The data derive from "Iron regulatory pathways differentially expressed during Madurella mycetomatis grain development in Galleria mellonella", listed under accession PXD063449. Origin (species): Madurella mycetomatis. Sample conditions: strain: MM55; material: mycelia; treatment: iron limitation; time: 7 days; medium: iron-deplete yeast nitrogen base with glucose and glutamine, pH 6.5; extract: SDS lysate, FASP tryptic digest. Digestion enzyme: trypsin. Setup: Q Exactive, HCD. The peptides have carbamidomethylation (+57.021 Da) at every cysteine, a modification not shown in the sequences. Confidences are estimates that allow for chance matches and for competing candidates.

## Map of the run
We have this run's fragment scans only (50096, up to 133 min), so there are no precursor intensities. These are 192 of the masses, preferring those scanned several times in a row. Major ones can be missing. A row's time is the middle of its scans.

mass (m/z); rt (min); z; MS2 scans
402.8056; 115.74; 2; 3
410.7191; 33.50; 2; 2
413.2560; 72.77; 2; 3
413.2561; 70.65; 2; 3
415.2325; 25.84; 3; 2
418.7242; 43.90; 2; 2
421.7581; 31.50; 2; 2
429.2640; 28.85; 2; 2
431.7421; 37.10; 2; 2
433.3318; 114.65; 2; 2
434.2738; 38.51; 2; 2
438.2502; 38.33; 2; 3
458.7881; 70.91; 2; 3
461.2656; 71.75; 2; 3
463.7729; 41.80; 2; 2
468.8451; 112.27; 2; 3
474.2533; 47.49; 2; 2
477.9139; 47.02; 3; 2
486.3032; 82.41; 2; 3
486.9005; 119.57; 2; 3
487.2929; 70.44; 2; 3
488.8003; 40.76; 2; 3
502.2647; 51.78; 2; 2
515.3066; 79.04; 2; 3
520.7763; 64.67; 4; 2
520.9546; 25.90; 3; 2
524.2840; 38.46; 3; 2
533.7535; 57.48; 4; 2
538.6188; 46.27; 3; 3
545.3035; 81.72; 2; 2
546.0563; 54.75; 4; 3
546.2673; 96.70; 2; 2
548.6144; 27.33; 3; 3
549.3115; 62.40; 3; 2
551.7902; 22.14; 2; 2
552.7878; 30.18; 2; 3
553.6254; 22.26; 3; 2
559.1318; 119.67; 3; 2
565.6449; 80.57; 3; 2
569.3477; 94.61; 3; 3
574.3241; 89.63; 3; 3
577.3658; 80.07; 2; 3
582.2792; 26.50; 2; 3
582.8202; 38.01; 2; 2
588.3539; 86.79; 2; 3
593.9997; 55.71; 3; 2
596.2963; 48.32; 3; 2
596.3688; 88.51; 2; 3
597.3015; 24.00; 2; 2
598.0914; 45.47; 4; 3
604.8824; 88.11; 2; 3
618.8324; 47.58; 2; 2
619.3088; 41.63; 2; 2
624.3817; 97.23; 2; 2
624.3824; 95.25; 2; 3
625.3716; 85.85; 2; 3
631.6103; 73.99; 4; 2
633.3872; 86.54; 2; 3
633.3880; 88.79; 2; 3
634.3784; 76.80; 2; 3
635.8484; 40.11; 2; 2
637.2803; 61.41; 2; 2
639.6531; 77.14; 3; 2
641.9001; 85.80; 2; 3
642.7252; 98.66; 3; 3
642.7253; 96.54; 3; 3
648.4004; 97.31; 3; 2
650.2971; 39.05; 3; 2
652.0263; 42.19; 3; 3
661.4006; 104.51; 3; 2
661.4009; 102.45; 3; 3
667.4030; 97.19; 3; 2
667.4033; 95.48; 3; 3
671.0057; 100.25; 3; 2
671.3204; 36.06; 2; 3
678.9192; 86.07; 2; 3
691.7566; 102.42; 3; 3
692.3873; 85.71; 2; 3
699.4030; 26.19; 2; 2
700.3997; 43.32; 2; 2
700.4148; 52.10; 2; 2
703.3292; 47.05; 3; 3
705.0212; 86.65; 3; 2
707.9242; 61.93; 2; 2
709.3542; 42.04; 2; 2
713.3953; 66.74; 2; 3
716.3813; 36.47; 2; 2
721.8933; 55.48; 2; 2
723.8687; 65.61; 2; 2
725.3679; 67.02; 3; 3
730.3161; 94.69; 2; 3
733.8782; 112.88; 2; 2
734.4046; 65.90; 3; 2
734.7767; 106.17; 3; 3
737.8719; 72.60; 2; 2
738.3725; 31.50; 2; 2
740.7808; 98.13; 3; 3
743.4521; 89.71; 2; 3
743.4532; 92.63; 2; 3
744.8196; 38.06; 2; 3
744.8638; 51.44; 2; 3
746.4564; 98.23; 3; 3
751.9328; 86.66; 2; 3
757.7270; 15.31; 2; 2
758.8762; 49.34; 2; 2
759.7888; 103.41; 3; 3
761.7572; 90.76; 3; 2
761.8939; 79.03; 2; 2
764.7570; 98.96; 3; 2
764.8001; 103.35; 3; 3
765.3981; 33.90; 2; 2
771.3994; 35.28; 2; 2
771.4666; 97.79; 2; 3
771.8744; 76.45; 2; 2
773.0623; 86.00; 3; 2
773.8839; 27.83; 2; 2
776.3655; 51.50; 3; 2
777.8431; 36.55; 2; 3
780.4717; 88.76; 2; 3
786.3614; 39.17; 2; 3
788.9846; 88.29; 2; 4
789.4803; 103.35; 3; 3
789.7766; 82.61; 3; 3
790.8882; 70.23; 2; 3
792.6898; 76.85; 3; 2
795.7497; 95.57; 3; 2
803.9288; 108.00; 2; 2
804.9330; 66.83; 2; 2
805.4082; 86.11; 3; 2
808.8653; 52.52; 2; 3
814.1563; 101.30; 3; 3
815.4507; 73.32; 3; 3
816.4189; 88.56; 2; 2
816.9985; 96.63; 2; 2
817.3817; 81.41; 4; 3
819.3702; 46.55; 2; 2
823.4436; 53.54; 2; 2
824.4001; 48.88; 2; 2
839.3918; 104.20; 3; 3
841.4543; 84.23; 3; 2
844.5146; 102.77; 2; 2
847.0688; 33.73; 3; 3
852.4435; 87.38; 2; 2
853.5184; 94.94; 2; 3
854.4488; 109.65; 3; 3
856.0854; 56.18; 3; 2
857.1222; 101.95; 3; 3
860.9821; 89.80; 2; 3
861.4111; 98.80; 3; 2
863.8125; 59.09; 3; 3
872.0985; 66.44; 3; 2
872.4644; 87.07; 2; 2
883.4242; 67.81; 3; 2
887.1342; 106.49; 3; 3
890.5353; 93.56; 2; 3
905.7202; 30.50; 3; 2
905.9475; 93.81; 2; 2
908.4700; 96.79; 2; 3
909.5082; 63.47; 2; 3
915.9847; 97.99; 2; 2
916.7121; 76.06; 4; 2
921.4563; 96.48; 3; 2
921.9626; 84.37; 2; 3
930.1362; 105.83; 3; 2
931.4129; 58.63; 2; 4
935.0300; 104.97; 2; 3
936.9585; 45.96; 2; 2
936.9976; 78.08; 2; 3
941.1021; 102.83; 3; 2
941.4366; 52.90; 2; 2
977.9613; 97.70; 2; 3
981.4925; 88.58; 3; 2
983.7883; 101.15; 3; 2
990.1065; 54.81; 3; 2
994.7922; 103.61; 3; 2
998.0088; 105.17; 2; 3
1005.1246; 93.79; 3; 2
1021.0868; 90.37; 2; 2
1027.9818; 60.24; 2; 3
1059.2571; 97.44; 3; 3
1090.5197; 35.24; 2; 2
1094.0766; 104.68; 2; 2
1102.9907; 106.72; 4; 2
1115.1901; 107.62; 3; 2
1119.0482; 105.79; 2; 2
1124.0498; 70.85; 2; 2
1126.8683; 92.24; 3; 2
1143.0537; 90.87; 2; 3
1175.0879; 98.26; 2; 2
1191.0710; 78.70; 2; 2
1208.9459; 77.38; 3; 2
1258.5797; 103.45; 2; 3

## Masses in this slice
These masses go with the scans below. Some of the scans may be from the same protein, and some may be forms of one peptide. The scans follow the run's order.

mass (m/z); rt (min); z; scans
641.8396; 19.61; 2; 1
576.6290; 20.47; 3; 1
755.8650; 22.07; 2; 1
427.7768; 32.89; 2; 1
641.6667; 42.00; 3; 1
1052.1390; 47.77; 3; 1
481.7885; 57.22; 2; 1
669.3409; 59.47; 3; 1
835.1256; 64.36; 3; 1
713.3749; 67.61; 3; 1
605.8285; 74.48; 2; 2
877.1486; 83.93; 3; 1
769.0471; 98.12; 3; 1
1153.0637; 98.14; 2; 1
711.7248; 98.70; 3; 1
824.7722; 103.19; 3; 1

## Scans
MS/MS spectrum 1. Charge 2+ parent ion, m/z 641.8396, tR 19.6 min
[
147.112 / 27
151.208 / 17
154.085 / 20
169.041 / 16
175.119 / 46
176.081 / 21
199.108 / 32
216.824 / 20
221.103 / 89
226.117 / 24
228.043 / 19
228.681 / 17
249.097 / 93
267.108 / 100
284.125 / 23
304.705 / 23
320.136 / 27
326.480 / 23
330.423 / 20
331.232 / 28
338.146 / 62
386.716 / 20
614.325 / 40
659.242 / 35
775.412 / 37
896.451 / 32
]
Assigned peaks: nothing assigned
Best candidate: unidentified

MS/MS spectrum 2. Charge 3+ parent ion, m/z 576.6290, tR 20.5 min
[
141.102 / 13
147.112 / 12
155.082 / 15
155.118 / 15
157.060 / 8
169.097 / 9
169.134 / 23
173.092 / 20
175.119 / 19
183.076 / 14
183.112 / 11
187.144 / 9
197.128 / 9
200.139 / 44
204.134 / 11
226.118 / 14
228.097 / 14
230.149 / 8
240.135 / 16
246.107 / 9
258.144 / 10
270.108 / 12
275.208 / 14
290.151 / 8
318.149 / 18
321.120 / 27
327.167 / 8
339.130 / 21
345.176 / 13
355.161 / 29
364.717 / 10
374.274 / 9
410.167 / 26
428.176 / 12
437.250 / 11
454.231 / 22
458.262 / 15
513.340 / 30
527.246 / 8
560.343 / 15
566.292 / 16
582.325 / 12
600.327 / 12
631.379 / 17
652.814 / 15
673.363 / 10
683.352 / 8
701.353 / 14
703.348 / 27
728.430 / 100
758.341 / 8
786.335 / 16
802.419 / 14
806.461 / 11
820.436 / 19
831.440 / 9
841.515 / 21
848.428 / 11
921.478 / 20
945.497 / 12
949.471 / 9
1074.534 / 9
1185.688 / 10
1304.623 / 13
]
Assigned peaks: 175.119 y1 | 437.250 y3 | 566.292 y4 | 703.348 y5 | 831.440 y6 | 945.497 y7 | 1074.534 y8 | 1304.623 y10 | 652.814 y10++ | 200.139 a2
Best candidate: NIPVTEENKHEYVR 99%

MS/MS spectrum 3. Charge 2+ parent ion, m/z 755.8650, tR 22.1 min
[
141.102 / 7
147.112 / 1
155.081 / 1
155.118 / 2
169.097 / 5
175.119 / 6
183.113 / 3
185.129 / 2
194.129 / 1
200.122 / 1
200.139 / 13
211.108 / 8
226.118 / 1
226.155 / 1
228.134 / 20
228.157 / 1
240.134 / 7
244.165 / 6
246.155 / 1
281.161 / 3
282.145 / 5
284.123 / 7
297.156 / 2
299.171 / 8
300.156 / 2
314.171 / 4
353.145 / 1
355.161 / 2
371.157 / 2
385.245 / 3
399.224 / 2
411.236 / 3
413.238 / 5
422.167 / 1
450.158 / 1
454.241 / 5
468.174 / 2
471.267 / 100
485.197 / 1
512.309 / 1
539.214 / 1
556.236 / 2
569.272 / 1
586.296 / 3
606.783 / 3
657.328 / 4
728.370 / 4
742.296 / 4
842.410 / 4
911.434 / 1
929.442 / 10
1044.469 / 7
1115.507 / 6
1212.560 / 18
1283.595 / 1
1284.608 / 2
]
Assigned peaks: 175.119 y1 | 246.155 y2 | 471.267 y5 | 586.296 y6 | 657.328 y7 | 728.370 y8 | 842.410 y9 | 929.442 y10 | 1044.469 y11 | 1115.507 y12 | 1212.560 y13 | 606.783 y13++ | 1283.595 y14 | 228.134 b2 | 299.171 b3 | 454.241 y5-NH3 | 569.272 y6-NH3 | 911.434 y10-H2O | 211.108 b2-NH3 | 281.161 b3-H2O | 282.145 b3-NH3 | 200.139 a2 | 141.102 internal AP-CO | 155.081 internal PG | 169.097 internal AP | 185.129 internal LA | 226.118 internal PGA | 240.134 internal APA | 284.123 internal PAD | 297.156 internal PGAA | 355.161 internal APAD | 371.157 internal PADS | 485.197 internal PADSN | 556.236 internal PADSNA | 1284.608 y14 iso1
Best candidate: NLAPADSNAADPGAAR 99%

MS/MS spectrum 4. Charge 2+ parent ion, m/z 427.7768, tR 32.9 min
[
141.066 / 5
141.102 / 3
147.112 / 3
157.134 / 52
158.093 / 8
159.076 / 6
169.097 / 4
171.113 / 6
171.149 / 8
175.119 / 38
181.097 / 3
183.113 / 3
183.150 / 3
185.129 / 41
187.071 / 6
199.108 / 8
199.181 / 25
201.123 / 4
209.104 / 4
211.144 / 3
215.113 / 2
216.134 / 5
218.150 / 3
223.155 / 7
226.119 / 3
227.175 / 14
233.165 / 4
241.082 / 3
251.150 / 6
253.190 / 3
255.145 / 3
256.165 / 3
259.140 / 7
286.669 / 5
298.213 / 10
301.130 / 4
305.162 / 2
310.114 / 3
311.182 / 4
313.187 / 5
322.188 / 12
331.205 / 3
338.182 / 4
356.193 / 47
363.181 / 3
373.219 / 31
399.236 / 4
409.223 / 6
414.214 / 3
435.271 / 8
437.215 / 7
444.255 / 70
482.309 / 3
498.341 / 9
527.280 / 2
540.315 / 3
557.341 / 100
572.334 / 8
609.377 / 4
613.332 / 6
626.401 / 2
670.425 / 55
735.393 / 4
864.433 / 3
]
Assigned peaks: 175.119 y1 | 444.255 y4 | 557.341 y5 | 670.425 y6 | 185.129 b2 | 298.213 b3 | 158.093 y1-NH3 | 540.315 y5-NH3 | 157.134 a2 | 171.113 internal PT-CO | 181.097 internal PT-H2O | 183.150 internal LP-CO | 199.108 internal PT | 199.181 internal IL-CO | 211.144 internal LP | 227.175 internal IL
Best candidate: LAILPTAR 98%
Apparently also in the isolation window: VGEEEYHLFR [z=3] - 322.188 y2 | 435.271 y3 | 572.334 y4 | 735.393 y5 | 864.433 y6

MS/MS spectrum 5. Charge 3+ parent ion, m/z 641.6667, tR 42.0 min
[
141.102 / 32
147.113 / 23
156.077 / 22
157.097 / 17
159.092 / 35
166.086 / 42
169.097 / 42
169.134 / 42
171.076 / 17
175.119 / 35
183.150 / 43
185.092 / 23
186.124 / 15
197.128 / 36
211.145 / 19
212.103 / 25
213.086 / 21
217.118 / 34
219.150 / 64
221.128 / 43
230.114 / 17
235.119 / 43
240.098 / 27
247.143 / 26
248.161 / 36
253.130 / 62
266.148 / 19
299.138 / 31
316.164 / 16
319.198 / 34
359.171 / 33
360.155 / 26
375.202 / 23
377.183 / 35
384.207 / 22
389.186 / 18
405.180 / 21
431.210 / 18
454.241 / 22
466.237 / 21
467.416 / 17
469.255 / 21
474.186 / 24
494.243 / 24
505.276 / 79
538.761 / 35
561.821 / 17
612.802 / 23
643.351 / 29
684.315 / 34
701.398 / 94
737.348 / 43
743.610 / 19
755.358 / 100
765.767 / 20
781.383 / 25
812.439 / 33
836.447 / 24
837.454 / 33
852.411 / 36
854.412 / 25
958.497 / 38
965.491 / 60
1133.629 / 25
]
Assigned peaks: 147.113 y1 | 248.161 y2 | 319.198 y3 | 505.276 y4 | 701.398 y6 | 958.497 y8 | 169.097 b2 | 755.358 b7 | 852.411 b8 | 965.491 b9 | 812.439 y7-NH3 | 197.128 b4-NH3++ | 737.348 b7-H2O | 538.761 b10-H2O++ | 141.102 a2 | 359.171 internal WAT | 474.186 internal KDDD | 159.092 imm(W)
Best candidate: APIKDDDPIEQPVWATK 99%

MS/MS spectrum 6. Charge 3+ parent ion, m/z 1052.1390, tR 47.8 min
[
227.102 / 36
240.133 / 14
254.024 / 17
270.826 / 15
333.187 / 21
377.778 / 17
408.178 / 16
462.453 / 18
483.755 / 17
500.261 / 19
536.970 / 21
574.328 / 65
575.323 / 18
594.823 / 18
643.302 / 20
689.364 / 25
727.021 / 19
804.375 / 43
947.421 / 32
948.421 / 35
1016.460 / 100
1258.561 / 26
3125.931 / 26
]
Assigned peaks: 333.187 y3 | 574.328 y6 | 804.375 y8 | 1016.460 y10 | 1258.561 y13 | 947.421 b9-H2O | 227.102 internal PE | 643.302 internal PAPEFT | 948.421 b9-H2O iso1
Best candidate: QHSPDGTELPAPEFTATDGNAPDDDGAISAR as its M+2 isotope 60%; or something unlisted 40%

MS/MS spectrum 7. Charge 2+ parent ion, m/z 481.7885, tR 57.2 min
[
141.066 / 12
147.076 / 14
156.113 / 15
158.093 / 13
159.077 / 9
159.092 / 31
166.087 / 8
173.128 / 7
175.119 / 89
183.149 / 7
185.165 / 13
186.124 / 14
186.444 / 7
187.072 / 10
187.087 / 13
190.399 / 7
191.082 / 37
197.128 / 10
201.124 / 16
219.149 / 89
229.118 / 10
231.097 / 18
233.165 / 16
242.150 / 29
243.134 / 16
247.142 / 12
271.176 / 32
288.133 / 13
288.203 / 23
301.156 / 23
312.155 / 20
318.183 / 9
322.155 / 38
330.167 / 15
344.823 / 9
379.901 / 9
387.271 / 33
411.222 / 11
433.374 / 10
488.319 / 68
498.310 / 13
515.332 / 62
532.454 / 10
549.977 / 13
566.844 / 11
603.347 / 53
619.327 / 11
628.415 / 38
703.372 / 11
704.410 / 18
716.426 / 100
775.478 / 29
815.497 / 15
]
Assigned peaks: 175.119 y1 | 288.203 y2 | 387.271 y3 | 488.319 y4 | 603.347 y5 | 716.426 y6 | 815.497 y7 | 247.142 b2 | 158.093 y1-NH3 | 271.176 y2-NH3 | 219.149 a2 | 173.128 internal TV-CO | 201.124 internal TV | 229.118 internal LD | 312.155 internal LDT-H2O | 330.167 internal LDT
Best candidate: FVLDTVLR 99%

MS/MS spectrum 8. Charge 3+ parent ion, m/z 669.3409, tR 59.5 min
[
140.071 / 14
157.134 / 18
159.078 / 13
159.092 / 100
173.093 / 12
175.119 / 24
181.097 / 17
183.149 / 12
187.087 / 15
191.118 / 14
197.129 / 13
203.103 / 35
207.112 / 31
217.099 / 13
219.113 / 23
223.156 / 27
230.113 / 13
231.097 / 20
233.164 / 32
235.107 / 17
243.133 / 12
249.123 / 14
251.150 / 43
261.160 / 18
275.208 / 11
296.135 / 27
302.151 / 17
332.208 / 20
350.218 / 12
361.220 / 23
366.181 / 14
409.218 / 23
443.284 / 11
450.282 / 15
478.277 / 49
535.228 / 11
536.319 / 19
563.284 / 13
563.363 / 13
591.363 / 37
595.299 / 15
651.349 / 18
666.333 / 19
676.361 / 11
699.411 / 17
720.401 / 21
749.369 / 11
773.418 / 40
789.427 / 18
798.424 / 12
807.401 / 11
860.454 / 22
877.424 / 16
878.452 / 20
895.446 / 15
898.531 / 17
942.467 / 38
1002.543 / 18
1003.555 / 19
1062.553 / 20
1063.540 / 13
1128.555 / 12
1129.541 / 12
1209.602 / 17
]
Assigned peaks: 275.208 y2 | 536.319 y4 | 651.349 y5 | 798.424 y6 | 942.467 y8 | 1128.555 y9 | 878.452 y16++ | 251.150 b2 | 350.218 b3 | 478.277 b5 | 591.363 b6 | 720.401 b7 | 332.208 b3-H2O | 789.427 b8-H2O | 860.454 b9-H2O | 223.156 a2 | 450.282 a5 | 563.363 a6 | 159.092 imm(W)
Best candidate: HLVGAIESAWGSFDNFKK 99%

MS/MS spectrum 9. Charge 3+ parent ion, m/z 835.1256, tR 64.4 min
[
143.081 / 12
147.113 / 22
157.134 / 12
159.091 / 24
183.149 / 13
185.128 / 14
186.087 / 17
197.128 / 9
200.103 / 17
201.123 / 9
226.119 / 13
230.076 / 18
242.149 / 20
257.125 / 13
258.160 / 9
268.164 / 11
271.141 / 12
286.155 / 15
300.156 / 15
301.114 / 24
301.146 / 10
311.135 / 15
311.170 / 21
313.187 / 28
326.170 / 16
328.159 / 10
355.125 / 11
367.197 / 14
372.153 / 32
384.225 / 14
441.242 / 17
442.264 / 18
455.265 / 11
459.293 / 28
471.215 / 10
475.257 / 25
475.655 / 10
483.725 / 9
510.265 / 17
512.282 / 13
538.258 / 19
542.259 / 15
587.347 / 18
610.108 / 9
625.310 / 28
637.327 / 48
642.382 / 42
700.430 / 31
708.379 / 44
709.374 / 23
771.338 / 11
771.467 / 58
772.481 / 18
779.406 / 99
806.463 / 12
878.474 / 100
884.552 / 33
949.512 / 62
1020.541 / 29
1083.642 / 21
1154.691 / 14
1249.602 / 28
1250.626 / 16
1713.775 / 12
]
Assigned peaks: 147.113 y1 | 459.293 y4 | 587.347 y5 | 700.430 y6 | 771.467 y7 | 884.552 y8 | 1083.642 y10 | 1154.691 y11 | 185.128 b2 | 538.258 b5 | 637.327 b6 | 708.379 b7 | 779.406 b8 | 878.474 b9 | 949.512 b10 | 475.257 b10++ | 1020.541 b11 | 1249.602 b13 | 625.310 b13++ | 442.264 y4-NH3 | 157.134 a2 | 510.265 a5 | 143.081 internal AA | 186.087 internal AN | 200.103 internal AQ | 230.076 internal ND | 242.149 internal QI | 257.125 internal QQ | 271.141 internal AAQ | 301.114 internal AND | 313.187 internal AQI | 328.159 internal QQA | 372.153 internal AAND | 384.225 internal AAQI | 441.242 internal ALQQ
Best candidate: ALESHVAAVAANDVAAQIALQQAIK as its M+1 isotope 99%

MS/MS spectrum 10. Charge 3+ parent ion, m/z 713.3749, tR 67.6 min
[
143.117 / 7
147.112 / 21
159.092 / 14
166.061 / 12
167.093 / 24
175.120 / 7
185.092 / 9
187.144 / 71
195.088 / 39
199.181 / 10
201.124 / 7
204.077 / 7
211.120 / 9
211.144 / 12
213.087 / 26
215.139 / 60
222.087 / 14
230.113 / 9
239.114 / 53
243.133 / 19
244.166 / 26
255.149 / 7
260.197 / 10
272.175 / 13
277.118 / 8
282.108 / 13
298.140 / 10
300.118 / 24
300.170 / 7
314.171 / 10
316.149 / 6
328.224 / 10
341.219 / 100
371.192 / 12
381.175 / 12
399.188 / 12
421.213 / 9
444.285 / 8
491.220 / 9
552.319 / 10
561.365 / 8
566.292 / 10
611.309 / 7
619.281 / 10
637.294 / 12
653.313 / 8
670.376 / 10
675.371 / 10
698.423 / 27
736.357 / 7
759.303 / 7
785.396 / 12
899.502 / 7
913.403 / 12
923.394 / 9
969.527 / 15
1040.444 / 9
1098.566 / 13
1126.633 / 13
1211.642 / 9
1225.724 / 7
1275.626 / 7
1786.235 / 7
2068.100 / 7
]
Assigned peaks: 147.112 y1 | 260.197 y2 | 187.144 y3++ | 561.365 y5 | 698.423 y6 | 1126.633 y10 | 1225.724 y11 | 239.114 b2 | 637.294 b6 | 913.403 b8 | 272.175 y5-H2O++ | 619.281 b6-H2O | 211.120 a2 | 282.108 internal PDS-H2O | 298.140 internal EVS-H2O | 300.118 internal PDS | 316.149 internal EVS | 399.188 internal PDSV
Best candidate: THPDSVFEVSDLIHSTILK 99%
Apparently also in the isolation window: TLLEAIDSIEPPK [z=2] - 215.139 b2 | 244.166 y2 | 328.224 b3 | 341.219 y3 | 670.376 y6 | 969.527 y9 | 1098.566 y10

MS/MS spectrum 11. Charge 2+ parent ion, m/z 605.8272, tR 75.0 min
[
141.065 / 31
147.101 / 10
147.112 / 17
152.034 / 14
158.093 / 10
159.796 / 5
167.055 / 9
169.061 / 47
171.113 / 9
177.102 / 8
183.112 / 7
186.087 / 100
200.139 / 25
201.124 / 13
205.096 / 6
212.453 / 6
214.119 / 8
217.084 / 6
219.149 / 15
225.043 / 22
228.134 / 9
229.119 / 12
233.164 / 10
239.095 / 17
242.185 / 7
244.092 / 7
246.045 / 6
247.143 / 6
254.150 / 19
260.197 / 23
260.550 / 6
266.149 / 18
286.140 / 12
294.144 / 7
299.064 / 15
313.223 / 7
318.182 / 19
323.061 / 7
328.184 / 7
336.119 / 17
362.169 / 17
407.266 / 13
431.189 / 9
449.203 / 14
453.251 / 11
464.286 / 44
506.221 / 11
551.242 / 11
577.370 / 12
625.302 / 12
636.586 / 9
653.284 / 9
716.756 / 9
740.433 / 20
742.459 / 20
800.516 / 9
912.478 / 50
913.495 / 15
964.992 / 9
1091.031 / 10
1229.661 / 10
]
Assigned peaks: 147.112 y1 | 260.197 y2 | 407.266 y3 | 464.286 y4 | 577.370 y5 | 740.433 y6 | 912.478 y8 | 186.087 b2 | 242.185 y2-H2O | 169.061 b2-NH3 | 158.093 a2 | 286.140 internal IGD | 318.182 internal LGF | 336.119 internal GDY | 449.203 internal IGDY
Best candidate: ANIGDYLGFLK 99%

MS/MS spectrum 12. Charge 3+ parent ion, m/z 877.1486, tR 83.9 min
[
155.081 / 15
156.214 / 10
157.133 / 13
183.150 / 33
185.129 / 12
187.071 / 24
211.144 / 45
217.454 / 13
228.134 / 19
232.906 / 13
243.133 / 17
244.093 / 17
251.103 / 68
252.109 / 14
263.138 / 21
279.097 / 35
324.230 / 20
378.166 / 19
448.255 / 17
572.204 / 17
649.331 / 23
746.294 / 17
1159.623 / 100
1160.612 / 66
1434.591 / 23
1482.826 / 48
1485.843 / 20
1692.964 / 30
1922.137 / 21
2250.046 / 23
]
Assigned peaks: 649.331 y5 | 1159.623 y10 | 1482.826 y13 | 1692.964 y15 | 279.097 b2 | 378.166 b3 | 251.103 a2 | 324.230 internal LPL
Best candidate: DYVQAASSLPLPLIPGKLDEFPTR as its M+2 isotope 90%

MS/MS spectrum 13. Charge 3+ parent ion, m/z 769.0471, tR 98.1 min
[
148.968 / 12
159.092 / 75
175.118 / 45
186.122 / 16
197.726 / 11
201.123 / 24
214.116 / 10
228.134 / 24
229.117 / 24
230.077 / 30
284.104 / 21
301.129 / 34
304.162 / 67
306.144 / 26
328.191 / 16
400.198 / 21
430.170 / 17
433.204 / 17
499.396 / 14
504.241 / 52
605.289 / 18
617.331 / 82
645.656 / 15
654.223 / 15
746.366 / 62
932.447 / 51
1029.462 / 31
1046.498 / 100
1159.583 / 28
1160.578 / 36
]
Assigned peaks: 175.118 y1 | 304.162 y2 | 433.204 y3 | 504.241 y4 | 617.331 y5 | 746.366 y6 | 932.447 y7 | 1046.498 y8 | 1159.583 y9 | 306.144 b3 | 1029.462 b9-H2O | 228.134 internal NI | 230.077 internal DN | 301.129 internal WN | 400.198 internal WNV | 430.170 internal NWE | 159.092 imm(W) | 1160.578 y9 iso1
Best candidate: AAYVDNIWNVINWEIAEER 99%

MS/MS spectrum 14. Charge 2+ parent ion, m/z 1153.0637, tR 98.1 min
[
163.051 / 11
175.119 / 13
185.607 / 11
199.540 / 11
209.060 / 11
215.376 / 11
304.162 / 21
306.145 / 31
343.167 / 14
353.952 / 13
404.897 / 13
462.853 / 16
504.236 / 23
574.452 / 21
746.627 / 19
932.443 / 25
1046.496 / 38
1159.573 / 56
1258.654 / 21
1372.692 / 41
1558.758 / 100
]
Same neutral mass as scan 13, in a different charge state and at about the same time. The peaks in common include that scan's b3, y1, y2, y4, y7, y8 and y9.
Assigned peaks: 175.119 y1 | 304.162 y2 | 504.236 y4 | 932.443 y7 | 1046.496 y8 | 1159.573 y9 | 1258.654 y10 | 1372.692 y11 | 1558.758 y12 | 306.145 b3
Best candidate: AAYVDNIWNVINWEIAEER 99%

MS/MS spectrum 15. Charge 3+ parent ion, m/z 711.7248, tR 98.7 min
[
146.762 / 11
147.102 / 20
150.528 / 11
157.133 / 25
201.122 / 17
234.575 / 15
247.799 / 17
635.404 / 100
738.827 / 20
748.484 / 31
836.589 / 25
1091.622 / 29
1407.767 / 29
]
Assigned peaks: 635.404 y5 | 748.484 y6 | 1091.622 y9 | 157.133 a2 | 201.122 internal LS
Best candidate: ALSENIVSDLDDLLPHILR 60%; or something unlisted 40%

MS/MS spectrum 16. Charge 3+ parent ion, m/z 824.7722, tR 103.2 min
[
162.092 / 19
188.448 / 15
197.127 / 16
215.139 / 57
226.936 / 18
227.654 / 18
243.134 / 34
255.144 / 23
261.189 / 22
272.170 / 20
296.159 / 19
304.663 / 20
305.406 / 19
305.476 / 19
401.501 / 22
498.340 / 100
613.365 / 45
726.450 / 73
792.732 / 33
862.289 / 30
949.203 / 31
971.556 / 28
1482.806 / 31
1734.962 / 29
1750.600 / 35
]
Assigned peaks: 272.170 y2 | 498.340 y4 | 613.365 y5 | 726.450 y6 | 243.134 b2 | 255.144 y2-NH3 | 296.159 b3-H2O | 215.139 a2
Best candidate: ELAMSDGDRTELLTTILDILPR 60%; or something unlisted 40%

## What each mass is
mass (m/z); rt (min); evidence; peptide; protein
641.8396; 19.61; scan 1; unlabelled; -
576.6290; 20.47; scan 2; NIPVTEENKHEYVR; HECT-type E3 ubiquitin transferase (A0A175WGI9)
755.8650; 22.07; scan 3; NLAPADSNAADPGAAR; Superoxide dismutase (A0A175W4W0)
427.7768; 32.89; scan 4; LAILPTAR; HECT-type E3 ubiquitin transferase (A0A175WGI9)
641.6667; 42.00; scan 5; APIKDDDPIEQPVWATK; HECT-type E3 ubiquitin transferase (A0A175WGI9)
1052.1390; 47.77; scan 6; QHSPDGTELPAPEFTATDGNAPDDDGAISAR as its M+2 isotope (uncertain); HECT-type E3 ubiquitin transferase (A0A175WGI9), if the peptide is right
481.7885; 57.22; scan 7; FVLDTVLR; HECT-type E3 ubiquitin transferase (A0A175WGI9)
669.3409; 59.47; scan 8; HLVGAIESAWGSFDNFKK; Superoxide dismutase (A0A175W4W0)
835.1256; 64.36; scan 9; ALESHVAAVAANDVAAQIALQQAIK as its M+1 isotope; Superoxide dismutase (A0A175W4W0)
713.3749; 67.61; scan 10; THPDSVFEVSDLIHSTILK; HECT-type E3 ubiquitin transferase (A0A175WGI9)
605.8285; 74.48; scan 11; ANIGDYLGFLK; HECT-type E3 ubiquitin transferase (A0A175WGI9)
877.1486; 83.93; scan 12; DYVQAASSLPLPLIPGKLDEFPTR as its M+2 isotope; HECT-type E3 ubiquitin transferase (A0A175WGI9)
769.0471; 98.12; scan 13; AAYVDNIWNVINWEIAEER; Superoxide dismutase (A0A175W4W0)
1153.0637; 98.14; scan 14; AAYVDNIWNVINWEIAEER; Superoxide dismutase (A0A175W4W0)
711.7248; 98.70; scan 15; ALSENIVSDLDDLLPHILR (uncertain); HECT-type E3 ubiquitin transferase (A0A175WGI9), if the peptide is right
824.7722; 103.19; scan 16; ELAMSDGDRTELLTTILDILPR (uncertain); HECT-type E3 ubiquitin transferase (A0A175WGI9), if the peptide is right

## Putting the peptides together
- Scans 2, 4, 5, 7, 10, 11 and 12: 7 peptides of HECT-type E3 ubiquitin transferase (MMYC01_200758, A0A175WGI9). These scans cover residues 22-45, 1415-1422, 1672-1690, 1752-1762, 1800-1816, 2216-2223 and 3899-3912 of its 4078 residues. Scans 6, 15 and 16 may belong here too.
- Scans 3, 8, 9, 13 and 14: 4 peptides of Superoxide dismutase (MMYC01_204410, A0A175W4W0). These scans cover residues 74-98, 113-146 and 210-228 of its 240 residues.